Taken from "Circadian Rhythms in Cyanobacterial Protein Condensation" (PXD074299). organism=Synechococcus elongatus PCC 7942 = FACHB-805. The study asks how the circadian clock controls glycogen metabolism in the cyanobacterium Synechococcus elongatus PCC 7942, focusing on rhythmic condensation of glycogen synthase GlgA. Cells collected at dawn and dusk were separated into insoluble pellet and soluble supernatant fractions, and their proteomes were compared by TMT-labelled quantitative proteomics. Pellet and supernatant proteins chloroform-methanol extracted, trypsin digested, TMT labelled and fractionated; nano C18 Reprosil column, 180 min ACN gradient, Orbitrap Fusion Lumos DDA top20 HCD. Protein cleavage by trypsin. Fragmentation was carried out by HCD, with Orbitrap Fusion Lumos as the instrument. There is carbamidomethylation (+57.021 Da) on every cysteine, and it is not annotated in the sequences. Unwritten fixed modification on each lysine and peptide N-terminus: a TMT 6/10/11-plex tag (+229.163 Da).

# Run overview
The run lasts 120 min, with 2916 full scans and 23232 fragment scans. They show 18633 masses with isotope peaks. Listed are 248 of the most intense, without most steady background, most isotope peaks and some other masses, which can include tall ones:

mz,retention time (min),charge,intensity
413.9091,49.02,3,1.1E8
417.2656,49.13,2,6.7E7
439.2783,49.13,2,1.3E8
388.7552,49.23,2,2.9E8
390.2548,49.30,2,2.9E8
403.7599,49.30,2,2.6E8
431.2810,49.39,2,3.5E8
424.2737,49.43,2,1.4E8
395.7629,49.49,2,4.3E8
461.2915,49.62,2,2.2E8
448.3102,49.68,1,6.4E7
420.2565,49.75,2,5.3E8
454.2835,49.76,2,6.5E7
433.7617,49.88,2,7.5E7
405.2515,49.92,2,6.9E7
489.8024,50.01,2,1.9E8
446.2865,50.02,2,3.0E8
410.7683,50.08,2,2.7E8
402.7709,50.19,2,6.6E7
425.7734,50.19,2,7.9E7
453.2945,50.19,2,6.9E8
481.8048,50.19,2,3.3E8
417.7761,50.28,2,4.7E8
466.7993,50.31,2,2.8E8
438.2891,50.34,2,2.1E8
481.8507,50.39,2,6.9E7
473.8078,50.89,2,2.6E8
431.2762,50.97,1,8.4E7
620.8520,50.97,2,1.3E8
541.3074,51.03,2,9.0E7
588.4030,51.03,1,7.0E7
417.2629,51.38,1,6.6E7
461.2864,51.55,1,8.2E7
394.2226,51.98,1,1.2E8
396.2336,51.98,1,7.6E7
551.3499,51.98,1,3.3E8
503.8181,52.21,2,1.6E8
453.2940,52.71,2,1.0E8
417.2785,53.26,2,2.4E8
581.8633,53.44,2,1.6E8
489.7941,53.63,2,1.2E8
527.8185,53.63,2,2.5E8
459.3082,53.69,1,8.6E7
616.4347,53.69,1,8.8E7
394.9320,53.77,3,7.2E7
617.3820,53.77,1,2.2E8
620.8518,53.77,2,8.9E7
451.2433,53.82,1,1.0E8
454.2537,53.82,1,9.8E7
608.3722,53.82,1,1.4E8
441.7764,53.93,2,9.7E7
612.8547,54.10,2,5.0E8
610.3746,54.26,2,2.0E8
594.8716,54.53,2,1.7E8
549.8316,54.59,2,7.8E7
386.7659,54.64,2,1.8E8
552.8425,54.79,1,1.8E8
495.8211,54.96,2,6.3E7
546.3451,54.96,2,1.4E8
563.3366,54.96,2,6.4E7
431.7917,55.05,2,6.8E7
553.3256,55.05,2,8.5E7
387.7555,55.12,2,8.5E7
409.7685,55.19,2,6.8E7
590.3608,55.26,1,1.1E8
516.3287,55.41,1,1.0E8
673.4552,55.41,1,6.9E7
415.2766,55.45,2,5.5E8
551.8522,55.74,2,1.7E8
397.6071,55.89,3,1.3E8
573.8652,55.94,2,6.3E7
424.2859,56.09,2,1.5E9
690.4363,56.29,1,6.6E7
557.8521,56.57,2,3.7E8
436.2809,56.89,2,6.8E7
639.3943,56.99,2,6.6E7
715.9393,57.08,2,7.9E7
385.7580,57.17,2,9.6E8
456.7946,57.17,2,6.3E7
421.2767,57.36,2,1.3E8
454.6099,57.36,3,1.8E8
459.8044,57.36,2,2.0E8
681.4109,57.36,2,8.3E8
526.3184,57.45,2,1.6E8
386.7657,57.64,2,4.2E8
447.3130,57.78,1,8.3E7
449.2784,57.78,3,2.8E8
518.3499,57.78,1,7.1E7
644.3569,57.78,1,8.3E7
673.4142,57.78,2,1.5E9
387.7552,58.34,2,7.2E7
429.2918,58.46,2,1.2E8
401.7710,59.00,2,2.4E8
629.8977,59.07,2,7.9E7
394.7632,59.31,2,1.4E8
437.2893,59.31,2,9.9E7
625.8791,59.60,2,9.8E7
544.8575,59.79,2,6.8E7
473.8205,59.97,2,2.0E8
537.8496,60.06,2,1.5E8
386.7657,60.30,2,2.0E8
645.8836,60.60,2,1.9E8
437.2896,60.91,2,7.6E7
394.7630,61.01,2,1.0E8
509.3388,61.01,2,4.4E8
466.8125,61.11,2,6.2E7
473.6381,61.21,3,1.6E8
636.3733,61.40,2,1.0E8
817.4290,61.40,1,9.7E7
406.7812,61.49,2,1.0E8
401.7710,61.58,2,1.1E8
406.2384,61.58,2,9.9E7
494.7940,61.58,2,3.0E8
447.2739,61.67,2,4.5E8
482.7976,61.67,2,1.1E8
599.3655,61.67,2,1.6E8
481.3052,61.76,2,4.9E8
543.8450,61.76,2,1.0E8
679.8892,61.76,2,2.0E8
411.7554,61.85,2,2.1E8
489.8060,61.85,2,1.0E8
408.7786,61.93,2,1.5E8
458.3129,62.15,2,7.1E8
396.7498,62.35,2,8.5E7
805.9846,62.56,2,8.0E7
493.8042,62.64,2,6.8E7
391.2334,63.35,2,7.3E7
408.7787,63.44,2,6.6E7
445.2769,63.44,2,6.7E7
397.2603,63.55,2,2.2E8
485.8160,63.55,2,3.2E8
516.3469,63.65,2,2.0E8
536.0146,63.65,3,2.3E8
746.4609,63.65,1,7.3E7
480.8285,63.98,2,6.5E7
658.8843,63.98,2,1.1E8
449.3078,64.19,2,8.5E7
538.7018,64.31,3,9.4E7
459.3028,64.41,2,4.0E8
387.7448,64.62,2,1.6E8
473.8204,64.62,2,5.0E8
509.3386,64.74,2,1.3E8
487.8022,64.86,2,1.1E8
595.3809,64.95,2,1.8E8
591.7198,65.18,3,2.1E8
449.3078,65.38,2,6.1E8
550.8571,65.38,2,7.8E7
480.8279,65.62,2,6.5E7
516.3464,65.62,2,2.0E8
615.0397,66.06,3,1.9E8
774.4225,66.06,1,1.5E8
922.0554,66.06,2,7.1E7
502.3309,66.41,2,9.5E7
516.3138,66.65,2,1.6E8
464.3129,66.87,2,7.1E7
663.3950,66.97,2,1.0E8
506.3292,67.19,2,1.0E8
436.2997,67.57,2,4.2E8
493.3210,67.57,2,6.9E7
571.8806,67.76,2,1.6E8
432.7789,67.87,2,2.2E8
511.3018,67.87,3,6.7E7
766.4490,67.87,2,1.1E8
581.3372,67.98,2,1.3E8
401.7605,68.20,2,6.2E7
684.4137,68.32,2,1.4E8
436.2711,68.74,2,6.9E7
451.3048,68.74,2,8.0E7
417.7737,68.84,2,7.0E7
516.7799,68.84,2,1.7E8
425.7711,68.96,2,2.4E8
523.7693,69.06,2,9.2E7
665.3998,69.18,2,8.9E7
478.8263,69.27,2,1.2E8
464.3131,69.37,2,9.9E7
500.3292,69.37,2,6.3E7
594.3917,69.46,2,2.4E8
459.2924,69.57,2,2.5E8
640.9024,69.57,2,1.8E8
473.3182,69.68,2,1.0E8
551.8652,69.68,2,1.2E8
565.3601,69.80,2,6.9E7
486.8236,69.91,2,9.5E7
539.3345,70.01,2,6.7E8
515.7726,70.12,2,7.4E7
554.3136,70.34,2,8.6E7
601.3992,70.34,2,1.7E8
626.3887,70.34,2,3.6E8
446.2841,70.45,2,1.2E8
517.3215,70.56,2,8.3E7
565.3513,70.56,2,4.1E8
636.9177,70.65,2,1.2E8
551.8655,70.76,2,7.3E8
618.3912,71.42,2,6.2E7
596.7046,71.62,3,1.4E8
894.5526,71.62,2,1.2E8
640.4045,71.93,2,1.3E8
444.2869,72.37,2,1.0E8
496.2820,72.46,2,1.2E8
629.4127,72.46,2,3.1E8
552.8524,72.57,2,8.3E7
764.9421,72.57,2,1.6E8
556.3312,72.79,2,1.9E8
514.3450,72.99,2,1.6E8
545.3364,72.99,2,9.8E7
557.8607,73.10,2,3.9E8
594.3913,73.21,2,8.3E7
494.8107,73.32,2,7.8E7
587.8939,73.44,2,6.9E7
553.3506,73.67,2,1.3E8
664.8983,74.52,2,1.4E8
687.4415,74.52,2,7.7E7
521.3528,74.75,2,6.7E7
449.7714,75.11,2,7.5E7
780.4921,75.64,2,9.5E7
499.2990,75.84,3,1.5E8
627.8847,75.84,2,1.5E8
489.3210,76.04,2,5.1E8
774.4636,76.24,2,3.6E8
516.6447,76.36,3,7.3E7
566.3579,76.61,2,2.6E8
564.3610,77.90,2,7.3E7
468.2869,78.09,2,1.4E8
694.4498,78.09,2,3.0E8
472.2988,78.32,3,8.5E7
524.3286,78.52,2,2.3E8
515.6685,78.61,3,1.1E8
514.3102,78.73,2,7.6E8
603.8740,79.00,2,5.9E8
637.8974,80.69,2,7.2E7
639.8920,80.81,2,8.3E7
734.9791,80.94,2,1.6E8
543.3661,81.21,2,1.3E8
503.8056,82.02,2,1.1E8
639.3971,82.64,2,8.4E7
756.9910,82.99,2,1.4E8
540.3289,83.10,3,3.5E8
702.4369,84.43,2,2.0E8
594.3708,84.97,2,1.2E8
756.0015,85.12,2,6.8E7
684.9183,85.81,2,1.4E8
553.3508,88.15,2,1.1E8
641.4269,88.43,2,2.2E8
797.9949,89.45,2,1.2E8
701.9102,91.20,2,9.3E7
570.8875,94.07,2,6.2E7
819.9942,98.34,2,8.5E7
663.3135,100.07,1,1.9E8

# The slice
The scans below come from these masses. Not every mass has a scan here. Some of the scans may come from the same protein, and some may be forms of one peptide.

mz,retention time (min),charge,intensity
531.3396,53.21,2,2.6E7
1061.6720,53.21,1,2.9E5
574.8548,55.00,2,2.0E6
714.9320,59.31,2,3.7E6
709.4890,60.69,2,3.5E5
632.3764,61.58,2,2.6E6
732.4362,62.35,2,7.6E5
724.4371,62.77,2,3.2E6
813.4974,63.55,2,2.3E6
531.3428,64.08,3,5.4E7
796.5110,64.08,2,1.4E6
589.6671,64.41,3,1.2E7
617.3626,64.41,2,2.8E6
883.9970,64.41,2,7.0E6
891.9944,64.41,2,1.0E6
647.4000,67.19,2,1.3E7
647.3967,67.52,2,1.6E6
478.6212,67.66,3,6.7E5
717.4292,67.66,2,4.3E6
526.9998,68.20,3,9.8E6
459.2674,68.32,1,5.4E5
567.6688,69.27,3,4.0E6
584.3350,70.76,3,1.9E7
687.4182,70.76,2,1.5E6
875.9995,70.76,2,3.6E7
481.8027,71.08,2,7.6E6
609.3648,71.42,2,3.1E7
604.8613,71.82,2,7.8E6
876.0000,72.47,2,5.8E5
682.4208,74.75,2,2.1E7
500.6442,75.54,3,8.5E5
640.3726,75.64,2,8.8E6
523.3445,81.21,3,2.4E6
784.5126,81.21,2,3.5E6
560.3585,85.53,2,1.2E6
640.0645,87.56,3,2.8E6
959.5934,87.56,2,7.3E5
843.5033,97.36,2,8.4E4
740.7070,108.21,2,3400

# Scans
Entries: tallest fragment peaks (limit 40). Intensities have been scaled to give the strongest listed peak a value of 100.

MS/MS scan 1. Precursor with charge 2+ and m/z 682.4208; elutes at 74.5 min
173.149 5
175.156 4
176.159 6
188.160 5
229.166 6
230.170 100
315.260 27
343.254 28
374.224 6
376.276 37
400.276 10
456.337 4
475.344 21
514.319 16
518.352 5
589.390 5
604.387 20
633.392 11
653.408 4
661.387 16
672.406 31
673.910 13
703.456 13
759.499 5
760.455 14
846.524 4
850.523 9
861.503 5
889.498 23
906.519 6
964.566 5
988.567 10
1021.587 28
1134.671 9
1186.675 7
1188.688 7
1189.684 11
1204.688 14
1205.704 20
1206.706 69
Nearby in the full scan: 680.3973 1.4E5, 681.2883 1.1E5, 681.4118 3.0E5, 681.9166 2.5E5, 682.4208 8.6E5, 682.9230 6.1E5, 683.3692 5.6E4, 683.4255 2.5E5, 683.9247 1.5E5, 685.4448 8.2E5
Top hit: IGNFVEVK, probability 99%
Protein: Bifunctional protein GlmU (glmU, Q31RJ9)
Fragment assignments:
m/z 230.170: whole tag
m/z 315.260: a1
m/z 343.254: b1
m/z 376.276: y1
m/z 400.276: b2
m/z 475.344: y2
m/z 514.319: b3
m/z 604.387: y3
m/z 633.392: a4
m/z 661.387: b4
m/z 673.910: precursor-NH3(2+)
m/z 703.456: y4
m/z 760.455: b5
m/z 850.523: y5
m/z 861.503: a6
m/z 889.498: b6
m/z 964.566: y6
m/z 988.567: b7
m/z 1021.587: y7

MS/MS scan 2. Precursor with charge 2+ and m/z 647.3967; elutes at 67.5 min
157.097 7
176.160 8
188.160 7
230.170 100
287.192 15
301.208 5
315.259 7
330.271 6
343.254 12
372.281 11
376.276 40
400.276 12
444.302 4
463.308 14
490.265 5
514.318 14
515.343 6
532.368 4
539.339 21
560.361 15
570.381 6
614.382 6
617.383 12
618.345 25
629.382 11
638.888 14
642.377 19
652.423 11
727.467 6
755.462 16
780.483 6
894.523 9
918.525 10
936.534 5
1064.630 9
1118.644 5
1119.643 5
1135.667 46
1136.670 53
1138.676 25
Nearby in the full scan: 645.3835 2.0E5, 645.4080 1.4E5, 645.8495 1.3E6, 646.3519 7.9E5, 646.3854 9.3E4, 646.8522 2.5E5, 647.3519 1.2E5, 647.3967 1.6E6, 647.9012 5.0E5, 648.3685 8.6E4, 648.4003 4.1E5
Top hit: GLNQLYK, probability 90%
Protein: Extracellular solute-binding protein, family 3 (Synpcc7942_0246, Q31RP1)
Fragment assignments:
m/z 230.170: whole tag
m/z 287.192: b1
m/z 372.281: a2
m/z 376.276: y1
m/z 400.276: b2
m/z 514.318: b3
m/z 539.339: y2
m/z 614.382: a4
m/z 638.888: precursor-NH3(2+)
m/z 642.377: b4
m/z 652.423: y3
m/z 727.467: a5
m/z 755.462: b5
m/z 780.483: y4
m/z 894.523: y5
m/z 918.525: b6

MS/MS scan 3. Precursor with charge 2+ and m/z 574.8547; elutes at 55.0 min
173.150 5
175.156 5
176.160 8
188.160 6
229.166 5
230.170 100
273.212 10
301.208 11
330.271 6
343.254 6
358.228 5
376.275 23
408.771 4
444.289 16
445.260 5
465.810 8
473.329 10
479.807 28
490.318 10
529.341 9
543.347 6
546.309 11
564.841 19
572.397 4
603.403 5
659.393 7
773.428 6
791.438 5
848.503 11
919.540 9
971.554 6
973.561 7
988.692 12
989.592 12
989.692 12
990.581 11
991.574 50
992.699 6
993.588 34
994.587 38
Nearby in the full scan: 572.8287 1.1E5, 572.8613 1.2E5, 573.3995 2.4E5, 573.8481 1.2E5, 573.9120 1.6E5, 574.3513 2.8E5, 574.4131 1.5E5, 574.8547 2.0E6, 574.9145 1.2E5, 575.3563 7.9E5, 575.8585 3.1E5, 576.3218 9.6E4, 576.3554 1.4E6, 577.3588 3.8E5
Top hit: AGSTINK, probability 99%
Protein: Bifunctional protein GlmU (glmU, Q31RJ9)
Fragment assignments:
m/z 230.170: whole tag
m/z 273.212: a1
m/z 301.208: b1
m/z 358.228: b2
m/z 376.275: y1
m/z 445.260: b3
m/z 490.318: y2
m/z 546.309: b4
m/z 603.403: y3
m/z 659.393: b5
m/z 773.428: b6
m/z 848.503: y6

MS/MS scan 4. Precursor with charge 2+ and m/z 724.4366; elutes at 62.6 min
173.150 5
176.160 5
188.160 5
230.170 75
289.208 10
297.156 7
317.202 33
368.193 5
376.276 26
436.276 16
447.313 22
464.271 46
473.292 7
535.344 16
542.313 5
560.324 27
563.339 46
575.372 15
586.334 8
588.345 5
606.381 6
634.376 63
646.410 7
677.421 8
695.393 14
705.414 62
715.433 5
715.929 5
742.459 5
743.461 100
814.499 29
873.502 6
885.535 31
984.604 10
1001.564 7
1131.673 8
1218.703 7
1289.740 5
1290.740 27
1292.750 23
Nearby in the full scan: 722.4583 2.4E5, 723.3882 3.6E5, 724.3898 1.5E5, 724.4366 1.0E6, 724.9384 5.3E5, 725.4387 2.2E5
Top hit: SFVAAPAQAK, probability 99%
Protein: Iron-regulated ABC transporter permease protein SufD (Synpcc7942_1737, Q31MF2)
Fragment assignments:
m/z 230.170: whole tag
m/z 289.208: a1
m/z 297.156: int PAQ
m/z 317.202: b1
m/z 368.193: int APAQ
m/z 376.276: y1
m/z 436.276: a2
m/z 447.313: y2
m/z 464.271: b2
m/z 535.344: a3
m/z 563.339: b3
m/z 575.372: y3
m/z 606.381: a4
m/z 634.376: b4
m/z 646.410: y4
m/z 677.421: a5
m/z 705.414: b5
m/z 715.433: precursor-H2O(2+)
m/z 715.929: precursor-NH3(2+)
m/z 743.461: y5
m/z 814.499: y6
m/z 873.502: b7
m/z 885.535: y7
m/z 984.604: y8
m/z 1001.564: b8
m/z 1131.673: y9

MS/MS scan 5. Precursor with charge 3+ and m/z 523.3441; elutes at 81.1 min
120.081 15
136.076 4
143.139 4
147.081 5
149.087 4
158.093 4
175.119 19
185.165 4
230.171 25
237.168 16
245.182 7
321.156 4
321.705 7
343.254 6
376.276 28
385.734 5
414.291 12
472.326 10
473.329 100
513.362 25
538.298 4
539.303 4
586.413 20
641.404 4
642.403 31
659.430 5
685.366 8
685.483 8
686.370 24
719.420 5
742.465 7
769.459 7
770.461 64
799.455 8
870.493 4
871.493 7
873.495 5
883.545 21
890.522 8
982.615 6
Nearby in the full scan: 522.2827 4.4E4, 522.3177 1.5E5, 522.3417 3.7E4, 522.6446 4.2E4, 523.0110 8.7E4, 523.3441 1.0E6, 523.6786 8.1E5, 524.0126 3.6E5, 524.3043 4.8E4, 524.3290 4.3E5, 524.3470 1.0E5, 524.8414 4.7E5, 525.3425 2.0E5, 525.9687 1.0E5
Top hit: LAVEQIVLPK, probability 99%
Protein: Single-stranded nucleic acid binding R3H (Synpcc7942_0625, Q31QL2)
Fragment assignments:
m/z 230.171: whole tag
m/z 237.168: y2(2+)
m/z 343.254: b1
m/z 376.276: y1
m/z 414.291: b2
m/z 473.329: y2
m/z 513.362: b3
m/z 586.413: y3
m/z 642.403: b4
m/z 685.483: y4
m/z 742.465: a5
m/z 770.461: b5
m/z 883.545: b6
m/z 982.615: b7

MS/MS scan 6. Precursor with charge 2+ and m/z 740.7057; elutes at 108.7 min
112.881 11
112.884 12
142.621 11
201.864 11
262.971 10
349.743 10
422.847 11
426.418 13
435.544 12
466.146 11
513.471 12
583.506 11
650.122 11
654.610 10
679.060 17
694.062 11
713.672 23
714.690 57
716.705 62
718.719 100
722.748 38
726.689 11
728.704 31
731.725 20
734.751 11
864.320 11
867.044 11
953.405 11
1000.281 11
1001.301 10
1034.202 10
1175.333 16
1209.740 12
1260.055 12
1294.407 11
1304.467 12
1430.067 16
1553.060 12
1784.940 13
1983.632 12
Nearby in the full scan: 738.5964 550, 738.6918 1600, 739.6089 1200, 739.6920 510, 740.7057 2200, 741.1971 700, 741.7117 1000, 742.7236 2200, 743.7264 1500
Top hit: no peptide assigned

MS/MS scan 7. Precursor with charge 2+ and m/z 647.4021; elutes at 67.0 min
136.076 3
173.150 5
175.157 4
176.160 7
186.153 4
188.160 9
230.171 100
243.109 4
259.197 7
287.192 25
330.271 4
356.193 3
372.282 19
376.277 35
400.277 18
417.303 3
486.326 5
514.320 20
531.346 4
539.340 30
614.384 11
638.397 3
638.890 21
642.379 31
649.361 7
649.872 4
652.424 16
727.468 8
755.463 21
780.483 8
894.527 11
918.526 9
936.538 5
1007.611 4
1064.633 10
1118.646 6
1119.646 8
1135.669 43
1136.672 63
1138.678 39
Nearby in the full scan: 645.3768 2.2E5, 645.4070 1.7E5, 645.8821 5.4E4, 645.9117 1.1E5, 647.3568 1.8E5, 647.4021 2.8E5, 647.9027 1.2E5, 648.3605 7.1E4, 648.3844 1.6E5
The same precursor as scan 2 and at about the same time. Shared peaks include that scan's b4, b5, b6, y1, y2, y3, y4 and y5.
Top hit: GLNQLYK, probability 99%
Protein: Extracellular solute-binding protein, family 3 (Synpcc7942_0246, Q31RP1)
Fragment assignments:
m/z 136.076: imm(Y)
m/z 230.171: whole tag
m/z 243.109: int NQ
m/z 259.197: a1
m/z 287.192: b1
m/z 356.193: int LNQ
m/z 372.282: a2
m/z 376.277: y1
m/z 400.277: b2
m/z 486.326: a3
m/z 514.320: b3
m/z 539.340: y2
m/z 614.384: a4
m/z 638.397: precursor-H2O(2+)
m/z 638.890: precursor-NH3(2+)
m/z 642.379: b4
m/z 652.424: y3
m/z 727.468: a5
m/z 755.463: b5
m/z 780.483: y4
m/z 894.527: y5
m/z 918.526: b6
m/z 1007.611: y6

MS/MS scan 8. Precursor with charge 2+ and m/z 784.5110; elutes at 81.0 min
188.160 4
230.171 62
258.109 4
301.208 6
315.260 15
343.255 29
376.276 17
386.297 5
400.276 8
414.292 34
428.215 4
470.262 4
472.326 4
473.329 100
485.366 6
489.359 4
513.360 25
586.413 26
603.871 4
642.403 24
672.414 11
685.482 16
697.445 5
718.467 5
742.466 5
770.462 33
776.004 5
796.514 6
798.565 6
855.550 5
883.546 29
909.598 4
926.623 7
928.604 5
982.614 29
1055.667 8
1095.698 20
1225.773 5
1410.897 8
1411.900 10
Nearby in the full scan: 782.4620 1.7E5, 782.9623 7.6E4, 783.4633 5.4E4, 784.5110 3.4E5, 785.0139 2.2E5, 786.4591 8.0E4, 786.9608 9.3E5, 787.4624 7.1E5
Same neutral mass as scan 5, in a different charge state and at about the same time. Shared peaks include scan 5's b4, b5, b6, b7, y1, y2, y3 and y4.
Top hit: LAVEQIVLPK, probability 99%
Protein: Single-stranded nucleic acid binding R3H (Synpcc7942_0625, Q31QL2)
Fragment assignments:
m/z 230.171: whole tag
m/z 258.109: int EQ
m/z 315.260: a1
m/z 343.255: b1
m/z 376.276: y1
m/z 386.297: a2
m/z 414.292: b2
m/z 428.215: int AVEQ
m/z 470.262: int VEQI
m/z 473.329: y2
m/z 485.366: a3
m/z 513.360: b3
m/z 586.413: y3
m/z 642.403: b4
m/z 685.482: y4
m/z 742.466: a5
m/z 770.462: b5
m/z 776.004: precursor-NH3(2+)
m/z 798.565: y5
m/z 855.550: a6
m/z 883.546: b6
m/z 909.598: y6-NH3
m/z 926.623: y6
m/z 982.614: b7
m/z 1055.667: y7
m/z 1095.698: b8
m/z 1225.773: y9

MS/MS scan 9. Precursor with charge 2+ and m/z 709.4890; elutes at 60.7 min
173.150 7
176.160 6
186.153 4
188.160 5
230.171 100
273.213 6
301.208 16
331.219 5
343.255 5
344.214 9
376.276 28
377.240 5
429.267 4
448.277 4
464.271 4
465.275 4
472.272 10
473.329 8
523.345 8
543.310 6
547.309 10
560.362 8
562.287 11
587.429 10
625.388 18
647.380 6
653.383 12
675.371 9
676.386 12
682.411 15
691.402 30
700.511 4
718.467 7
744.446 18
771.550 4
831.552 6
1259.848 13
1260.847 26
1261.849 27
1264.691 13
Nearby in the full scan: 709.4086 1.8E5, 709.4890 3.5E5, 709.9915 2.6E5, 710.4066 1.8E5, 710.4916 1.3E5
Top hit: KIAGTLK, probability 90%
Protein: ATP synthase subunit alpha (atpA, Q31RF1)
Fragment assignments:
m/z 230.171: whole tag
m/z 376.276: y1
m/z 587.429: b1
m/z 700.511: b2
m/z 718.467: y5
m/z 771.550: b3
m/z 831.552: y6

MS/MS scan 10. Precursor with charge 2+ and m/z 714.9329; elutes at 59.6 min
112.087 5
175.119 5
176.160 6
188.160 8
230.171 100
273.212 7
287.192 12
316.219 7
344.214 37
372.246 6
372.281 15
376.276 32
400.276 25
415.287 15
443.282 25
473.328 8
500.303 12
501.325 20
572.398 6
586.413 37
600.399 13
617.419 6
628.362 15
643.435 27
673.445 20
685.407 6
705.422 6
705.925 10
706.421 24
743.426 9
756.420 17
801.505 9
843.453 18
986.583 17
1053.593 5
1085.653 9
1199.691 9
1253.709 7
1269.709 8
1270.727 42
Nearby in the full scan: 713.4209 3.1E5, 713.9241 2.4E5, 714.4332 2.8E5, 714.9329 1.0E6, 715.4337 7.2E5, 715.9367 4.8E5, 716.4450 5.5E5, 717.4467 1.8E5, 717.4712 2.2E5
Top hit: NVGQQSPLK, probability 99%
Protein: Extracellular solute-binding protein, family 3 (Synpcc7942_0246, Q31RP1)
Fragment assignments:
m/z 230.171: whole tag
m/z 316.219: a1
m/z 344.214: b1
m/z 376.276: y1
m/z 415.287: a2
m/z 443.282: b2
m/z 500.303: b3
m/z 586.413: y3
m/z 628.362: b4
m/z 673.445: y4
m/z 705.925: precursor-H2O(2+)
m/z 706.421: precursor-NH3(2+)
m/z 756.420: b5
m/z 801.505: y5
m/z 843.453: b6
m/z 986.583: y7
m/z 1053.593: b8
m/z 1085.653: y8

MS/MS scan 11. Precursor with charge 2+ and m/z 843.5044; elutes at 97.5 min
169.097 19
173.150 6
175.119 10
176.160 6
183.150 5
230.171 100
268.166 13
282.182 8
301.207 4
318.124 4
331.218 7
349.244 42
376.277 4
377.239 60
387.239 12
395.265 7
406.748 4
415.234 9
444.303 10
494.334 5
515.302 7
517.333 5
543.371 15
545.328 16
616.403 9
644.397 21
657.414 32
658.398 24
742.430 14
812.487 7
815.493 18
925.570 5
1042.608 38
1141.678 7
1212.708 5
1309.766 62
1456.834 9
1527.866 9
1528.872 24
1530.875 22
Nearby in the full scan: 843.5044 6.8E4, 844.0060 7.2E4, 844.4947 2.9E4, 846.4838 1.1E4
Top hit: FPAVPALLVLTCR, probability 95%
Protein: G domain-containing protein (Synpcc7942_1154, Q31P35)
Fragment assignments:
m/z 169.097: int PA
m/z 175.119: y1
m/z 230.171: whole tag
m/z 268.166: int PAV
m/z 282.182: int PAL
m/z 318.124: y2-NH3
m/z 349.244: a1
m/z 377.239: b1
m/z 395.265: int PALL
m/z 494.334: int PALLV
m/z 517.333: a3
m/z 545.328: b3
m/z 616.403: a4
m/z 644.397: b4
m/z 812.487: b6
m/z 925.570: b7
m/z 1042.608: y9
m/z 1141.678: y10
m/z 1212.708: y11
m/z 1309.766: y12

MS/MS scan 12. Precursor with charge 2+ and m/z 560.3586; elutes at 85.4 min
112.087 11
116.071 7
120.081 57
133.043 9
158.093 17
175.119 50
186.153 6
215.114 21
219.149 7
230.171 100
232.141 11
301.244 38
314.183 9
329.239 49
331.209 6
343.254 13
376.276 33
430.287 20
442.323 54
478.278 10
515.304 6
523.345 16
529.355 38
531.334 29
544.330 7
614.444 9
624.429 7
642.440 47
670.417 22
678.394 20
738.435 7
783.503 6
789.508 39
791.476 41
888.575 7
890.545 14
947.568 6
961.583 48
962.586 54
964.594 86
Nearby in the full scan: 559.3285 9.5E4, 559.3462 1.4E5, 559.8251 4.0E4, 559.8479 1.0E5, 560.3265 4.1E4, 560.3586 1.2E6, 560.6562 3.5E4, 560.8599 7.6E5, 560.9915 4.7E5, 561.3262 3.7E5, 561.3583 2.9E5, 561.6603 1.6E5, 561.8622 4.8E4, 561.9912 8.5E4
Top hit: VLSIFVGR, probability 99%
Protein: Inorganic carbon transporter (dc14, P72547)
Fragment assignments:
m/z 112.087: imm(R-NH3)
m/z 120.081: imm(F)
m/z 158.093: y1-NH3
m/z 175.119: y1
m/z 215.114: y2-NH3
m/z 230.171: whole tag
m/z 232.141: y2
m/z 301.244: a1
m/z 314.183: y3-NH3
m/z 329.239: b1
m/z 331.209: y3
m/z 442.323: b2
m/z 478.278: y4
m/z 529.355: b3
m/z 614.444: a4
m/z 624.429: b4-H2O
m/z 642.440: b4
m/z 678.394: y6
m/z 789.508: b5
m/z 791.476: y7
m/z 888.575: b6

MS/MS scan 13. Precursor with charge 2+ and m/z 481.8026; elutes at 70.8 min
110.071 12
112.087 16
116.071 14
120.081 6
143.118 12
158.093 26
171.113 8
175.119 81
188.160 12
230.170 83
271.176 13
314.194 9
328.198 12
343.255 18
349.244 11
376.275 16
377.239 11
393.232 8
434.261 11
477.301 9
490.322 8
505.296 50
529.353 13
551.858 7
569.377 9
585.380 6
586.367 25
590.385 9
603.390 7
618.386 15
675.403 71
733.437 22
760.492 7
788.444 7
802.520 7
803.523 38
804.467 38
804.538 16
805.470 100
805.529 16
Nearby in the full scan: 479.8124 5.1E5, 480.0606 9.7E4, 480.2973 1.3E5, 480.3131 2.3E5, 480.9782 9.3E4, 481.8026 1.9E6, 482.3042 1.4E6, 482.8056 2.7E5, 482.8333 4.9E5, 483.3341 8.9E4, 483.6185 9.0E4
Top hit: FGAIGIR, probability 99%
Protein: Deoxyribodipyrimidine photo-lyase (phr, P05327)
Fragment assignments:
m/z 112.087: imm(R-NH3)
m/z 120.081: imm(F)
m/z 143.118: int IG-CO
m/z 158.093: y1-NH3
m/z 171.113: int IG
m/z 175.119: y1
m/z 230.170: whole tag
m/z 271.176: y2-NH3
m/z 328.198: y3-NH3
m/z 349.244: a1
m/z 377.239: b1
m/z 434.261: b2
m/z 477.301: a3
m/z 505.296: b3
m/z 586.367: y6
m/z 590.385: a4
m/z 618.386: b4
m/z 675.403: b5

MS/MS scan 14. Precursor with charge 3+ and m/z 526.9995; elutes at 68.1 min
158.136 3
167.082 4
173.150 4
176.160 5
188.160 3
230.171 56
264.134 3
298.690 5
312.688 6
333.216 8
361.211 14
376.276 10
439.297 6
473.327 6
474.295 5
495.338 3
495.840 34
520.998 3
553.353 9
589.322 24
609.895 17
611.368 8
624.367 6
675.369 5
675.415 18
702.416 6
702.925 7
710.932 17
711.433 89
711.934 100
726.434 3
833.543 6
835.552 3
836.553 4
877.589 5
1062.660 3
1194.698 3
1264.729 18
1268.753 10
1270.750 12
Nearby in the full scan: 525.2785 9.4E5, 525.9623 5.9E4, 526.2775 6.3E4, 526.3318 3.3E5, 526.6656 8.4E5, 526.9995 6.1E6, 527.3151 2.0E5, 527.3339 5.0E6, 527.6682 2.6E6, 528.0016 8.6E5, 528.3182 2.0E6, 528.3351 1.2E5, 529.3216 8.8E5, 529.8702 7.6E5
Top hit: MLDLSGKK, probability 99%
Protein: Enoyl-[acyl-carrier-protein] reductase [NADH] (Synpcc7942_0126, Q31S11)
Fragment assignments:
m/z 230.171: whole tag
m/z 333.216: a1
m/z 361.211: b1
m/z 376.276: y1
m/z 439.297: y4(2+)
m/z 474.295: b2
m/z 495.840: y5(2+)
m/z 520.998: precursor-H2O(3+)
m/z 553.353: y6(2+)
m/z 589.322: b3
m/z 609.895: y7(2+)
m/z 877.589: y4

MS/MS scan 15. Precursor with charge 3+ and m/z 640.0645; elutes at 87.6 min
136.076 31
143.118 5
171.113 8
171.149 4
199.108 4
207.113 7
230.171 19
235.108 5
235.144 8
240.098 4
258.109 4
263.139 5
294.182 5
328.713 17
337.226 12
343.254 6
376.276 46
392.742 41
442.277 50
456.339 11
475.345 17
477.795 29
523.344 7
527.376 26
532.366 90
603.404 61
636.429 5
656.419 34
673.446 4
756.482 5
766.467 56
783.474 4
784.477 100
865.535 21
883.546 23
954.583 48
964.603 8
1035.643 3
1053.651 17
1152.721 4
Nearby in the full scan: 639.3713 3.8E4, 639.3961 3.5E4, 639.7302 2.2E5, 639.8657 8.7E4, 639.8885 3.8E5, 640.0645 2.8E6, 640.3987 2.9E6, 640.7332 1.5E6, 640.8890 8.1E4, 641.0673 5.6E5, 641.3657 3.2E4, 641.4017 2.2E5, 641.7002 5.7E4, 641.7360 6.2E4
Top hit: ILAEQVAVVYAGVK, probability 99%
Protein: ATP synthase subunit alpha (atpA, Q31RF1)
Fragment assignments:
m/z 136.076: imm(Y)
m/z 143.118: int VA-CO
m/z 171.113: int VA
m/z 207.113: int YA-CO
m/z 230.171: whole tag
m/z 235.108: int YA
m/z 235.144: int VY-CO
m/z 240.098: int EQ-H2O
m/z 258.109: int EQ
m/z 263.139: int VY
m/z 343.254: b1
m/z 376.276: y1
m/z 456.339: b2
m/z 475.345: y2
m/z 527.376: b3
m/z 532.366: y3
m/z 603.404: y4
m/z 656.419: b4
m/z 756.482: a5
m/z 766.467: y5
m/z 784.477: b5
m/z 865.535: y6
m/z 883.546: b6
m/z 954.583: b7
m/z 964.603: y7
m/z 1035.643: y8
m/z 1053.651: b8
m/z 1152.721: b9

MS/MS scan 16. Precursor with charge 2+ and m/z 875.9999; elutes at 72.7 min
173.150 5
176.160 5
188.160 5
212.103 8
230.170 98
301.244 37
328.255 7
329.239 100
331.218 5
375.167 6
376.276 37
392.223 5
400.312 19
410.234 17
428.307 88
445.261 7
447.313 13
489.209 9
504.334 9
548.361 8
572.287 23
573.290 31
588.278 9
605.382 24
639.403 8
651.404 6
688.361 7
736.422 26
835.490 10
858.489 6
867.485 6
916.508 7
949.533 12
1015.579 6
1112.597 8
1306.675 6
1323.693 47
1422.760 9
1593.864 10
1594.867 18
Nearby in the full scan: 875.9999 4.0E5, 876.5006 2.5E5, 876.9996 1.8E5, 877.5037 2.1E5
Top hit: VVPNYNVMGTAK, probability 99%
Protein: Enoyl-[acyl-carrier-protein] reductase [NADH] (Synpcc7942_0126, Q31S11)
Fragment assignments:
m/z 212.103: int PN
m/z 230.170: whole tag
m/z 301.244: a1
m/z 329.239: b1
m/z 375.167: int PNY
m/z 376.276: y1
m/z 400.312: a2
m/z 428.307: b2
m/z 447.313: y2
m/z 489.209: int PNYN
m/z 548.361: y3
m/z 588.278: int PNYNV
m/z 605.382: y4
m/z 639.403: b4
m/z 736.422: y5
m/z 835.490: y6
m/z 867.485: precursor-NH3(2+)
m/z 916.508: b6
m/z 949.533: y7
m/z 1015.579: b7
m/z 1112.597: y8
m/z 1306.675: y10-NH3
m/z 1323.693: y10
m/z 1422.760: y11

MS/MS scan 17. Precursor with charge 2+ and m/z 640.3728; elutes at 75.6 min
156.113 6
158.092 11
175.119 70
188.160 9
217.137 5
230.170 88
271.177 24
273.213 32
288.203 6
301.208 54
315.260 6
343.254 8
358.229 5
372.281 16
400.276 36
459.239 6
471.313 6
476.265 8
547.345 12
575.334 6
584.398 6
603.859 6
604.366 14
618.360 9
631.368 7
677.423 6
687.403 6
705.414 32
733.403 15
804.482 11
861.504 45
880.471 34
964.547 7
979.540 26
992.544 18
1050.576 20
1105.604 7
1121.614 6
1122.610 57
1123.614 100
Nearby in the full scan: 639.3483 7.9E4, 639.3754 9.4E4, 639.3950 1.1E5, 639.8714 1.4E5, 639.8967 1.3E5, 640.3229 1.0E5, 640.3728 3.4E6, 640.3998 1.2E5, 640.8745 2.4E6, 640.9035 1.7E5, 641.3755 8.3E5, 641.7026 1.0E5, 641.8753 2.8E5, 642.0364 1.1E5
Top hit: AVFGTVGMIR, probability 99%
Protein: Single-stranded nucleic acid binding R3H (Synpcc7942_0625, Q31QL2)
Fragment assignments:
m/z 158.092: y1-NH3
m/z 175.119: y1
m/z 230.170: whole tag
m/z 271.177: y2-NH3
m/z 273.213: a1
m/z 288.203: y2
m/z 301.208: b1
m/z 372.281: a2
m/z 400.276: b2
m/z 459.239: y4-NH3
m/z 476.265: y4
m/z 547.345: b3
m/z 575.334: y5
m/z 604.366: b4
m/z 631.368: precursor-H2O(2+)
m/z 677.423: a5
m/z 687.403: b5-H2O
m/z 705.414: b5
m/z 733.403: y7
m/z 804.482: b6
m/z 861.504: b7
m/z 880.471: y8
m/z 964.547: a8
m/z 979.540: y9
m/z 992.544: b8

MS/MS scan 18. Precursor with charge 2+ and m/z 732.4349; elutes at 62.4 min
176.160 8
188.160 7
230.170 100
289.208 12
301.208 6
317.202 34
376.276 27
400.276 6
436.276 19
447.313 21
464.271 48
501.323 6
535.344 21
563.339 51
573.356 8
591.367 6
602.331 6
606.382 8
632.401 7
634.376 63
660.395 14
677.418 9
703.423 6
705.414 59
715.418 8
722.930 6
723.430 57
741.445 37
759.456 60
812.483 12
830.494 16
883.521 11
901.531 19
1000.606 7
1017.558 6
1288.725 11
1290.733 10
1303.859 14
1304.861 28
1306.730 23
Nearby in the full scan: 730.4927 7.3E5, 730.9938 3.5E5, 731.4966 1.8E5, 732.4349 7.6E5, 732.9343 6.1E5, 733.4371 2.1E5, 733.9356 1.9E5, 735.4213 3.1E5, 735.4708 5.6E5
Top hit: SFVAAP[+15.9949]AQAK, probability 35%
Protein: Iron-regulated ABC transporter permease protein SufD (Synpcc7942_1737, Q31MF2), if the peptide is right
Fragment assignments:
m/z 230.170: whole tag
m/z 289.208: a1
m/z 317.202: b1
m/z 376.276: y1
m/z 436.276: a2
m/z 447.313: y2
m/z 464.271: b2
m/z 535.344: a3
m/z 563.339: b3
m/z 606.382: a4
m/z 634.376: b4
m/z 677.418: a5
m/z 705.414: b5
m/z 723.430: precursor-H2O(2+)
m/z 759.456: y5
m/z 830.494: y6
m/z 901.531: y7
m/z 1000.606: y8
m/z 1017.558: b8

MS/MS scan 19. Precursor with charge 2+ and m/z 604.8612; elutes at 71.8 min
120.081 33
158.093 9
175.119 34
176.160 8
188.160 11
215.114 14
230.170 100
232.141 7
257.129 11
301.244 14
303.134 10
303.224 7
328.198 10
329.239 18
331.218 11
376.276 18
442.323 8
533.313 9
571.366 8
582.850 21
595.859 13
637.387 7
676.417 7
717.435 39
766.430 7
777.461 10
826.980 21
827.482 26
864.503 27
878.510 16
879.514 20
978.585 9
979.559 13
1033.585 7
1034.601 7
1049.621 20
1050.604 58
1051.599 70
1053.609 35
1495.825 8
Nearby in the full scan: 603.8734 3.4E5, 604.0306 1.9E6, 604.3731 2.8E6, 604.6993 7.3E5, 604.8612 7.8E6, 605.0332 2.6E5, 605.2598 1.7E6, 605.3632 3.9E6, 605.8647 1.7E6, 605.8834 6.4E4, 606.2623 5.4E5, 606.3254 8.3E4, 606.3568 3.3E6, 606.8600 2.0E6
Top hit: TTTALFLGR, probability 99%
Protein: Maintenance of carboxysome distribution protein A (mcdA, Q8GJM5)
Fragment assignments:
m/z 120.081: imm(F)
m/z 158.093: y1-NH3
m/z 175.119: y1
m/z 215.114: y2-NH3
m/z 230.170: whole tag
m/z 232.141: y2
m/z 303.224: a1
m/z 328.198: y3-NH3
m/z 331.218: b1
m/z 533.313: b3
m/z 595.859: precursor-H2O(2+)
m/z 676.417: y6
m/z 717.435: b5
m/z 777.461: y7
m/z 864.503: b6
m/z 878.510: y8
m/z 1034.601: b8

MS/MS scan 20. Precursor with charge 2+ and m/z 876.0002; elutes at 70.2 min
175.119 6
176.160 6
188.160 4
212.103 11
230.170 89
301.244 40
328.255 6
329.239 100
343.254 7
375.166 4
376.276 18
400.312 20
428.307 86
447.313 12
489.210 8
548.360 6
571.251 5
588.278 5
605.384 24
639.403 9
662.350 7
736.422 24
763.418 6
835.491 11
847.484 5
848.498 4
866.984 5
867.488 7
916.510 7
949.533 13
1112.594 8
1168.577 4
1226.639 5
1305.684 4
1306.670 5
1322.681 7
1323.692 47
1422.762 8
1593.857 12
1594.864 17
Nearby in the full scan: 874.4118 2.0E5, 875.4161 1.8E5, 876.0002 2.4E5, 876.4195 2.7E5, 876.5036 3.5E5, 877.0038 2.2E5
The same precursor as scan 16, but 2 min earlier. Recurring here: that scan's y3, y4, y5, y6, y7, y8, y10 and y11.
Top hit: VVPNYNVMGTAK, probability 99%
Protein: Enoyl-[acyl-carrier-protein] reductase [NADH] (Synpcc7942_0126, Q31S11)
Fragment assignments:
m/z 212.103: int PN
m/z 230.170: whole tag
m/z 301.244: a1
m/z 329.239: b1
m/z 375.166: int PNY
m/z 376.276: y1
m/z 400.312: a2
m/z 428.307: b2
m/z 447.313: y2
m/z 489.210: int PNYN
m/z 548.360: y3
m/z 588.278: int PNYNV
m/z 605.384: y4
m/z 639.403: b4
m/z 662.350: y10(2+)
m/z 736.422: y5
m/z 835.491: y6
m/z 867.488: precursor-NH3(2+)
m/z 916.510: b6
m/z 949.533: y7
m/z 1112.594: y8
m/z 1226.639: y9
m/z 1305.684: y10-H2O
m/z 1306.670: y10-NH3
m/z 1323.692: y10
m/z 1422.762: y11

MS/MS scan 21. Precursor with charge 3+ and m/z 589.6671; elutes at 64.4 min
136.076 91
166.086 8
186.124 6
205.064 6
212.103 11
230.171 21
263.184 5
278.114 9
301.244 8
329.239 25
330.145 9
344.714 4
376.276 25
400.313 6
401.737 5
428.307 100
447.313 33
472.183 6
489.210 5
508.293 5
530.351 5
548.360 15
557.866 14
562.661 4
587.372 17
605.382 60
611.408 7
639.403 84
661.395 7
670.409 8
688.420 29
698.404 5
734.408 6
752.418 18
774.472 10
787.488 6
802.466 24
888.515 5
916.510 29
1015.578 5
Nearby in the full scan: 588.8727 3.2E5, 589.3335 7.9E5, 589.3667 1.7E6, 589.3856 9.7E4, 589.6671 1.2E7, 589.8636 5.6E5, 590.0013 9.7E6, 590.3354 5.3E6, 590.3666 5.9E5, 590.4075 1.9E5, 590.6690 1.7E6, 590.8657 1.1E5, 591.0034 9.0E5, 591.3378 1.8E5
Relative to scan 20, this peptide measures about 15.99 Da heavier. Shared peaks include that scan's b1, b2, b4, b6, y1, y2, y3 and y4. Shifted by that mass: scan 20's y5 to 752.418.
Top hit: VVPNYNVM[+15.9949]GTAK, probability 99%
Protein: Enoyl-[acyl-carrier-protein] reductase [NADH] (Synpcc7942_0126, Q31S11)
Fragment assignments:
m/z 136.076: imm(Y)
m/z 205.064: int M[+15.9949]G
m/z 212.103: int PN
m/z 230.171: whole tag
m/z 278.114: int NY
m/z 301.244: a1
m/z 329.239: b1
m/z 376.276: y1
m/z 400.313: a2
m/z 428.307: b2
m/z 447.313: y2
m/z 489.210: int PNYN
m/z 530.351: y3-H2O
m/z 548.360: y3
m/z 587.372: y4-H2O
m/z 605.382: y4
m/z 611.408: a4
m/z 639.403: b4
m/z 688.420: y5-CH4SO
m/z 734.408: y5-H2O
m/z 752.418: y5
m/z 774.472: a5
m/z 787.488: y6-CH4SO
m/z 802.466: b5
m/z 888.515: a6
m/z 916.510: b6
m/z 1015.578: b7

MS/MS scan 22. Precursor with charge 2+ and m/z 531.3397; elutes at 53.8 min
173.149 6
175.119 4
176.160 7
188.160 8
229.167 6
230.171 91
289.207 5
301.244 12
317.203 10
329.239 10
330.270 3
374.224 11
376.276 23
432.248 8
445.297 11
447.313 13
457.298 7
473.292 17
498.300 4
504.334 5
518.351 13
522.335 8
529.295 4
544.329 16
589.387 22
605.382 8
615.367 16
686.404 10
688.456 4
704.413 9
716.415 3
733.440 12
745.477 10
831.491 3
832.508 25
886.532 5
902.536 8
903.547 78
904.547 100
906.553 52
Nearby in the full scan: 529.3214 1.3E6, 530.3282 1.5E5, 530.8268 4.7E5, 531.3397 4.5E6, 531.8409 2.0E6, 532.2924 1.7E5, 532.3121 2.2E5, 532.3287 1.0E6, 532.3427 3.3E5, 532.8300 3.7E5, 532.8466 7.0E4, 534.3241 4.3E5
Top hit: SGVAAAK, probability 99%
Protein: Gas vesicle protein (Synpcc7942_0007, Q31SD0)
Fragment assignments:
m/z 230.171: whole tag
m/z 289.207: a1
m/z 317.203: b1
m/z 374.224: b2
m/z 376.276: y1
m/z 445.297: a3
m/z 447.313: y2
m/z 473.292: b3
m/z 518.351: y3
m/z 522.335: precursor-H2O(2+)
m/z 544.329: b4
m/z 589.387: y4
m/z 615.367: b5
m/z 686.404: b6
m/z 688.456: y5
m/z 745.477: y6

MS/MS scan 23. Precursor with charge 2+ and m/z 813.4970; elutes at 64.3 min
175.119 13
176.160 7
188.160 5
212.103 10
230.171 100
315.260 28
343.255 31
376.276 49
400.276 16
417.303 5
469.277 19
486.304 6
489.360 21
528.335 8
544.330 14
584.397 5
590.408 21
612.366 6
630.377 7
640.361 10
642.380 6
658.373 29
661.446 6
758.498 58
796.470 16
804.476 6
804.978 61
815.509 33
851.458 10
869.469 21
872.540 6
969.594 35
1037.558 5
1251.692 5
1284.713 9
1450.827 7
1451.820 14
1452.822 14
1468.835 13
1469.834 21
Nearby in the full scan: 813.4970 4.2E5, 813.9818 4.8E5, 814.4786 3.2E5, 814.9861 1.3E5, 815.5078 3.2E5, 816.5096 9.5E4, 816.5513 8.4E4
Top hit: no reliable match

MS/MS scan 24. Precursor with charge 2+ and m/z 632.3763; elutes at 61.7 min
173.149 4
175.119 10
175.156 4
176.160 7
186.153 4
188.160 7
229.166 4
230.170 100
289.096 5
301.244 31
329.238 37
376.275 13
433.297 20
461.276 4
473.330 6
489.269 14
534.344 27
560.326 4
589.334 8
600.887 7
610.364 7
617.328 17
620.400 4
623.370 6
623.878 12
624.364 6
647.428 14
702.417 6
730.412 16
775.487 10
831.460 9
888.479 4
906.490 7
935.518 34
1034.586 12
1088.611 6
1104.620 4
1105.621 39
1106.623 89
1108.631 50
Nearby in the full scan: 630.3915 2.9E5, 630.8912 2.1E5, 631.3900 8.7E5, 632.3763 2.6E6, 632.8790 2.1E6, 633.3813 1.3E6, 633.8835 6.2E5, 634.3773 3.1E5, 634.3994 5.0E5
Top hit: VCQLTGK, probability 99%
Protein: Large ribosomal subunit protein bL28 (rpmB, Q31S95)
Fragment assignments:
m/z 230.170: whole tag
m/z 289.096: int CQ
m/z 301.244: a1
m/z 329.238: b1
m/z 376.275: y1
m/z 433.297: y2
m/z 461.276: a2
m/z 489.269: b2
m/z 534.344: y3
m/z 589.334: a3
m/z 617.328: b3
m/z 623.370: precursor-H2O(2+)
m/z 647.428: y4
m/z 702.417: a4
m/z 730.412: b4
m/z 775.487: y5
m/z 831.460: b5
m/z 888.479: b6
m/z 935.518: y6

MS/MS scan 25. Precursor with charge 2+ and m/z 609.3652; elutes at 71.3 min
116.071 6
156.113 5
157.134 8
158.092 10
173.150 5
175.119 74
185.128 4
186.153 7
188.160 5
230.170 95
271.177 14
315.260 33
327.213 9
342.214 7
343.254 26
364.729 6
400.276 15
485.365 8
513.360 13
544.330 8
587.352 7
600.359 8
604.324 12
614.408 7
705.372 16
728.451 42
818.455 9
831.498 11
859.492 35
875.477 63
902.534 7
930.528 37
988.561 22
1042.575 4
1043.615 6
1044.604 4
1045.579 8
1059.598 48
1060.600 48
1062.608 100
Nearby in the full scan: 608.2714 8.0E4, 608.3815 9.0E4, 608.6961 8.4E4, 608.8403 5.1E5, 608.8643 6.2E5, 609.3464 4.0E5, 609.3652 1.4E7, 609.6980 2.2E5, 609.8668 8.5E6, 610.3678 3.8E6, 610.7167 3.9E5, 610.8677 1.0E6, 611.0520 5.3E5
Top hit: IGLTGGMAIR, probability 99%
Protein: Sodium-dependent bicarbonate transporter (Synpcc7942_1475, Q31N64)
Fragment assignments:
m/z 157.134: int AI-CO
m/z 158.092: y1-NH3
m/z 175.119: y1
m/z 185.128: int AI
m/z 230.170: whole tag
m/z 271.177: y2-NH3
m/z 315.260: a1
m/z 342.214: y3-NH3
m/z 343.254: b1
m/z 400.276: b2
m/z 485.365: a3
m/z 513.360: b3
m/z 600.359: precursor-H2O(2+)
m/z 604.324: y6
m/z 614.408: b4
m/z 705.372: y7
m/z 728.451: b6
m/z 818.455: y8
m/z 831.498: a7
m/z 859.492: b7
m/z 875.477: y9
m/z 902.534: a8
m/z 930.528: b8
m/z 1043.615: b9
m/z 1044.604: b9 M+1

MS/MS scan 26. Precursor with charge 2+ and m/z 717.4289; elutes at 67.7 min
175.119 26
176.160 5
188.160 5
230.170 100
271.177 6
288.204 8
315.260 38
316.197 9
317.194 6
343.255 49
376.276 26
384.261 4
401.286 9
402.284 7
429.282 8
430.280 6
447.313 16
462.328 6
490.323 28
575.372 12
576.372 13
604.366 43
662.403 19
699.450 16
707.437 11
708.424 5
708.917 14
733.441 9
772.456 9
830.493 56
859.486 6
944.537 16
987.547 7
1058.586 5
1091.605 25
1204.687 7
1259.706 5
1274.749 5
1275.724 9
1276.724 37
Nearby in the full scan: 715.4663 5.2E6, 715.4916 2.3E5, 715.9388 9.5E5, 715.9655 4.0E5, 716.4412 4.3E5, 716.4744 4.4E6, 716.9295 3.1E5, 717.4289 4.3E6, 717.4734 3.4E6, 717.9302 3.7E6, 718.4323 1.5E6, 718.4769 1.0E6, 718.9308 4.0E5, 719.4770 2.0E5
Top hit: IFNPASQAK, probability 99%
Protein: Deoxyribodipyrimidine photo-lyase (phr, P05327)
Fragment assignments:
m/z 230.170: whole tag
m/z 315.260: a1
m/z 343.255: b1
m/z 376.276: y1
m/z 447.313: y2
m/z 462.328: a2
m/z 490.323: b2
m/z 575.372: y3
m/z 576.372: a3
m/z 604.366: b3
m/z 662.403: y4
m/z 708.424: precursor-H2O(2+)
m/z 708.917: precursor-NH3(2+)
m/z 733.441: y5
m/z 772.456: b5
m/z 830.493: y6
m/z 859.486: b6
m/z 944.537: y7
m/z 987.547: b7
m/z 1058.586: b8
m/z 1091.605: y8

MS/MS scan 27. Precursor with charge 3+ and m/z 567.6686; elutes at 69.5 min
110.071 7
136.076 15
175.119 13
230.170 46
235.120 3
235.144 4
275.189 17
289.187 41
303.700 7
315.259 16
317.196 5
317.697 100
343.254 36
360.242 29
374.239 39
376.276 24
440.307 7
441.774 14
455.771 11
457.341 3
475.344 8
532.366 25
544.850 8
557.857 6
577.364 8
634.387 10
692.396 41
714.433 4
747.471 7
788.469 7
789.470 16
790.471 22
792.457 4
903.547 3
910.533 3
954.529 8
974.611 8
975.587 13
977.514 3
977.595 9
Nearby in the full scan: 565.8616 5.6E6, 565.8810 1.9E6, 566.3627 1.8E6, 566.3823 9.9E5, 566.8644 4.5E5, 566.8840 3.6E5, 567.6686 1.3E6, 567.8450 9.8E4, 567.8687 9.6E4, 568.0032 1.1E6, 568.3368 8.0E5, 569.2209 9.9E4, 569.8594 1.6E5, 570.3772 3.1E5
Top hit: IPHGLYVCGVK, probability 99%
Protein: ORF1 (ORF1, Q07948)
Fragment assignments:
m/z 110.071: imm(H)
m/z 136.076: imm(Y)
m/z 230.170: whole tag
m/z 235.120: int PH
m/z 289.187: b3(2+)
m/z 315.259: a1
m/z 317.697: b4(2+)
m/z 343.254: b1
m/z 374.239: b5(2+)
m/z 376.276: y1
m/z 440.307: b2
m/z 455.771: b6(2+)
m/z 457.341: y2-H2O
m/z 475.344: y2
m/z 532.366: y3
m/z 577.364: b3
m/z 634.387: b4
m/z 692.396: y4
m/z 747.471: b5
m/z 910.533: b6
m/z 954.529: y6

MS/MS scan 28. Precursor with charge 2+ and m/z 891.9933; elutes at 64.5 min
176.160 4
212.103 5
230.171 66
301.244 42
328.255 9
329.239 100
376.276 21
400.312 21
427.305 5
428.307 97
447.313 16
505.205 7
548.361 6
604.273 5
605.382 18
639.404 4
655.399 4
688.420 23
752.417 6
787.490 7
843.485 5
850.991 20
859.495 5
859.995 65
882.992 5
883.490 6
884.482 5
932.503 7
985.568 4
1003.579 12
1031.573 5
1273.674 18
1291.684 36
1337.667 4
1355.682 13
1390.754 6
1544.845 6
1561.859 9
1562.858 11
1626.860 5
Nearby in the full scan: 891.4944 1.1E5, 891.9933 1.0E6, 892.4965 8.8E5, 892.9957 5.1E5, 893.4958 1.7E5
Compared with scan 21, the neutral mass is about 15.99 Da heavier. Recurring here: that scan's b1, b2, y1, y2, y3, y4 and y5. Moved by the same mass: scan 21's b4 to 655.399, b6 to 932.503, b7 to 1031.573.
Top hit: VVP[+15.9949]NYNVM[+15.9949]GTAK, probability 70%
Protein: Enoyl-[acyl-carrier-protein] reductase [NADH] (Synpcc7942_0126, Q31S11), if the peptide is right
Fragment assignments:
m/z 230.171: whole tag
m/z 301.244: a1
m/z 329.239: b1
m/z 376.276: y1
m/z 400.312: a2
m/z 428.307: b2
m/z 447.313: y2
m/z 505.205: int P[+15.9949]NYN
m/z 548.361: y3
m/z 604.273: int P[+15.9949]NYNV
m/z 605.382: y4
m/z 655.399: b4
m/z 688.420: y5-CH4SO
m/z 752.417: y5
m/z 787.490: y6-CH4SO
m/z 859.995: precursor-CH4SO(2+)
m/z 882.992: precursor-H2O(2+)
m/z 883.490: precursor-NH3(2+)
m/z 932.503: b6
m/z 1003.579: a7
m/z 1031.573: b7
m/z 1291.684: y10-CH4SO
m/z 1337.667: y10-H2O
m/z 1355.682: y10
m/z 1390.754: y11-CH4SO

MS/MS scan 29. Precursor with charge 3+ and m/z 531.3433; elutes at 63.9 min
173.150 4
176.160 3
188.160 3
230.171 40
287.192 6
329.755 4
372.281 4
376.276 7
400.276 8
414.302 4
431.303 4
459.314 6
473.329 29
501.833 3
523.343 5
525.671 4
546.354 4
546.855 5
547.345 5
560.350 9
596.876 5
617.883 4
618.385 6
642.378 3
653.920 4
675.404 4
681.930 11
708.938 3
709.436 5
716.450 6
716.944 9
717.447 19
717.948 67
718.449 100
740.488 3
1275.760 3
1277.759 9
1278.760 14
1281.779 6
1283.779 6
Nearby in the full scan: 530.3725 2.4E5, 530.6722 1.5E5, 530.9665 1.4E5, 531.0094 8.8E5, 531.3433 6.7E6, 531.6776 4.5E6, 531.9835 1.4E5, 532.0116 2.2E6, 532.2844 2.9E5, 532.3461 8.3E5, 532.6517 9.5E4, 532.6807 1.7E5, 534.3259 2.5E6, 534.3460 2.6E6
Top hit: GLFQSKPK, probability 99%
Protein: Uncharacterized protein (Synpcc7942_0843, Q31PZ5)
Fragment assignments:
m/z 230.171: whole tag
m/z 287.192: b1
m/z 372.281: a2
m/z 376.276: y1
m/z 400.276: b2
m/z 459.314: y4(2+)
m/z 473.329: y2
m/z 523.343: y5(2+)
m/z 525.671: precursor-NH3(3+)
m/z 547.345: b3
m/z 560.350: b6(2+)
m/z 596.876: y6(2+)
m/z 675.404: b4

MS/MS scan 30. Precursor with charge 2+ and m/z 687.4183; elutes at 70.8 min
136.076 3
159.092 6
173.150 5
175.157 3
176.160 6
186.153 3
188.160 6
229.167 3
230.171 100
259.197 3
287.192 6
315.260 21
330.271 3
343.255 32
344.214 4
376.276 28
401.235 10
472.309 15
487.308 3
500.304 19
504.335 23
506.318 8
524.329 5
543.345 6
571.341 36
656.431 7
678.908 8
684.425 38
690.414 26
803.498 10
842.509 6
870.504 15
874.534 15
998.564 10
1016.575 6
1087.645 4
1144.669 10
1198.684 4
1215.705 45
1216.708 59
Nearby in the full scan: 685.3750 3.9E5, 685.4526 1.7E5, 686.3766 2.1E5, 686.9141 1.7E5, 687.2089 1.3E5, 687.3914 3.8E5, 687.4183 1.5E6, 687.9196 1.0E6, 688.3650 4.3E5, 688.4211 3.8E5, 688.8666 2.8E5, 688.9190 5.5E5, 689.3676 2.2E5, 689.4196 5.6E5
Top hit: GGGVALWQK, probability 99%
Protein: Plastid lipid-associated protein/fibrillin conserved domain-containing protein (Synpcc7942_0341, Q31RE6)
Fragment assignments:
m/z 159.092: imm(W)
m/z 230.171: whole tag
m/z 259.197: a1
m/z 287.192: b1
m/z 344.214: b2
m/z 376.276: y1
m/z 401.235: b3
m/z 472.309: a4
m/z 487.308: y6(2+)
m/z 500.304: b4
m/z 504.335: y2
m/z 543.345: a5
m/z 571.341: b5
m/z 656.431: a6
m/z 678.908: precursor-NH3(2+)
m/z 684.425: b6
m/z 690.414: y3
m/z 803.498: y4
m/z 842.509: a7
m/z 870.504: b7
m/z 874.534: y5
m/z 998.564: b8
m/z 1087.645: y8

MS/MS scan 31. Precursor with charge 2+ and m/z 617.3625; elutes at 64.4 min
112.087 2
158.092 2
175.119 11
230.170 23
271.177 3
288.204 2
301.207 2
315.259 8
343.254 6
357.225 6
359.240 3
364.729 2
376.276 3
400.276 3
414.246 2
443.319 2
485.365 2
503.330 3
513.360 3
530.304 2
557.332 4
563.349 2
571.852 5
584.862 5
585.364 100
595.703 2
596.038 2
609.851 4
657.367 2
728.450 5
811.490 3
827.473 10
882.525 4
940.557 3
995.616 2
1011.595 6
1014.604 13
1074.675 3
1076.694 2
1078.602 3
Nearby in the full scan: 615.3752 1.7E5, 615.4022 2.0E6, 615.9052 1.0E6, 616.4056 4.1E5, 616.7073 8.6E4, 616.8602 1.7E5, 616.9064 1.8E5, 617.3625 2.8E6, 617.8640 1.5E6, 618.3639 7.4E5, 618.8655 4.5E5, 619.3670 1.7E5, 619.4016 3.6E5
Relative to scan 25, this peptide measures about 15.99 Da heavier. Recurring here: that scan's b1, b2, b3, b6 and y1.
Top hit: IGLTGGM[+15.9949]AIR, probability 99%
Protein: Sodium-dependent bicarbonate transporter (Synpcc7942_1475, Q31N64)
Fragment assignments:
m/z 112.087: imm(R-NH3)
m/z 158.092: y1-NH3
m/z 175.119: y1
m/z 230.170: whole tag
m/z 271.177: y2-NH3
m/z 288.204: y2
m/z 315.259: a1
m/z 343.254: b1
m/z 359.240: y3
m/z 400.276: b2
m/z 485.365: a3
m/z 513.360: b3
m/z 585.364: precursor-CH4SO(2+)
m/z 657.367: y7-CH4SO
m/z 728.450: b6
m/z 811.490: b7-CH4SO
m/z 827.473: y9-CH4SO
m/z 882.525: b8-CH4SO
m/z 995.616: b9-CH4SO

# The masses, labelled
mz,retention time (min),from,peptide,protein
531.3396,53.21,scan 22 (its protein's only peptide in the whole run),SGVAAAK,Gas vesicle protein (Q31SD0) (rests on one peptide)
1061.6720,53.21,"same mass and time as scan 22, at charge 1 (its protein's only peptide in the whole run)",SGVAAAK,Gas vesicle protein (Q31SD0) (rests on one peptide)
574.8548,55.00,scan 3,AGSTINK,glmU
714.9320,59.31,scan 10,NVGQQSPLK,"Extracellular solute-binding protein, family 3 (Q31RP1)"
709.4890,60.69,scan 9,KIAGTLK,atpA
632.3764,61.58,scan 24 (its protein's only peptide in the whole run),VCQLTGK,rpmB (rests on one peptide)
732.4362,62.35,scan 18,SFVAAP[+15.9949]AQAK (only a guess),"Iron-regulated ABC transporter permease protein SufD (Q31MF2), if the peptide is right"
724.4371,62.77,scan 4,SFVAAPAQAK,Iron-regulated ABC transporter permease protein SufD (Q31MF2)
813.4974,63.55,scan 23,unlabelled,-
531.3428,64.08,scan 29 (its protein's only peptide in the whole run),GLFQSKPK,Uncharacterized protein (Q31PZ5) (rests on one peptide)
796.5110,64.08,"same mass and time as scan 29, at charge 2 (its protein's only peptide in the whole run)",GLFQSKPK,Uncharacterized protein (Q31PZ5) (rests on one peptide)
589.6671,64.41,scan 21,VVPNYNVM[+15.9949]GTAK,Enoyl-[acyl-carrier-protein] reductase [NADH] (Q31S11)
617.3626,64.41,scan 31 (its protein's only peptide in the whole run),IGLTGGM[+15.9949]AIR,Sodium-dependent bicarbonate transporter (Q31N64) (rests on one peptide)
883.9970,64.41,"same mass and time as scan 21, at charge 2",VVPNYNVM[+15.9949]GTAK,Enoyl-[acyl-carrier-protein] reductase [NADH] (Q31S11)
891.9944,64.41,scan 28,VVP[+15.9949]NYNVM[+15.9949]GTAK (uncertain),"Enoyl-[acyl-carrier-protein] reductase [NADH] (Q31S11), if the peptide is right"
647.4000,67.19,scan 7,GLNQLYK,"Extracellular solute-binding protein, family 3 (Q31RP1)"
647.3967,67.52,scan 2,GLNQLYK,"Extracellular solute-binding protein, family 3 (Q31RP1)"
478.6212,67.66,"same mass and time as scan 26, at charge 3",IFNPASQAK,phr
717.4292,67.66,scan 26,IFNPASQAK,phr
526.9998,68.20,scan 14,MLDLSGKK,Enoyl-[acyl-carrier-protein] reductase [NADH] (Q31S11)
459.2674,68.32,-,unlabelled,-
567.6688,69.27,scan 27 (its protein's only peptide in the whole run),IPHGLYVCGVK,ORF1 (rests on one peptide)
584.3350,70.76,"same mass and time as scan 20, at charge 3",VVPNYNVMGTAK,Enoyl-[acyl-carrier-protein] reductase [NADH] (Q31S11)
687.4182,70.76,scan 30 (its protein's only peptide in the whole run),GGGVALWQK,Plastid lipid-associated protein/fibrillin conserved domain-containing protein (Q31RE6) (rests on one peptide)
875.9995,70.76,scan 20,VVPNYNVMGTAK,Enoyl-[acyl-carrier-protein] reductase [NADH] (Q31S11)
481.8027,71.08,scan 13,FGAIGIR,phr
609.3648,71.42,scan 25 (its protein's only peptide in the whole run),IGLTGGMAIR,Sodium-dependent bicarbonate transporter (Q31N64) (rests on one peptide)
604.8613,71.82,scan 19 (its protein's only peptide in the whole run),TTTALFLGR,mcdA (rests on one peptide)
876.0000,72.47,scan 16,VVPNYNVMGTAK,Enoyl-[acyl-carrier-protein] reductase [NADH] (Q31S11)
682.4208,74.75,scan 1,IGNFVEVK,glmU
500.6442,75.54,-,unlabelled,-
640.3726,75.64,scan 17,AVFGTVGMIR,Single-stranded nucleic acid binding R3H (Q31QL2)
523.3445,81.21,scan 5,LAVEQIVLPK,Single-stranded nucleic acid binding R3H (Q31QL2)
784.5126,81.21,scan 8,LAVEQIVLPK,Single-stranded nucleic acid binding R3H (Q31QL2)
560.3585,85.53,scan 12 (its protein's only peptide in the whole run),VLSIFVGR,dc14 (rests on one peptide)
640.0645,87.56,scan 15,ILAEQVAVVYAGVK,atpA
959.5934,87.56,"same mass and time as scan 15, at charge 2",ILAEQVAVVYAGVK,atpA
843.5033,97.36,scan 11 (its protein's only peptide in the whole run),FPAVPALLVLTCR,G domain-containing protein (Q31P35) (rests on one peptide)
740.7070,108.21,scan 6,unlabelled,-

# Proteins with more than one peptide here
- Scans 1 and 3: 2 peptides of Bifunctional protein GlmU (glmU, Q31RJ9). These scans cover residues 340-347 and 419-425 of its 452 residues.
- Scans 2, 7 and 10: 2 peptides of Extracellular solute-binding protein, family 3 (Synpcc7942_0246, Q31RP1). These scans cover residues 330-338 and 342-348 of its 359 residues.
- Scans 5, 8 and 17: 2 peptides of Single-stranded nucleic acid binding R3H (Synpcc7942_0625, Q31QL2). These scans cover residues 127-136 and 535-544 of its 588 residues.
- Scans 9 and 15: 2 peptides of ATP synthase subunit alpha (atpA, Q31RF1). These scans cover residues 378-384 and 430-443 of its 505 residues.
- Scans 13 and 26: 2 peptides of Deoxyribodipyrimidine photo-lyase (phr, P05327). These scans cover residues 249-255 and 405-413 of its 484 residues.
- Scans 14, 16, 20 and 21: 2 peptides of Enoyl-[acyl-carrier-protein] reductase [NADH] (Synpcc7942_0126, Q31S11). These scans cover residues 1-8 and 154-165 of its 258 residues. Scan 28 may belong here too.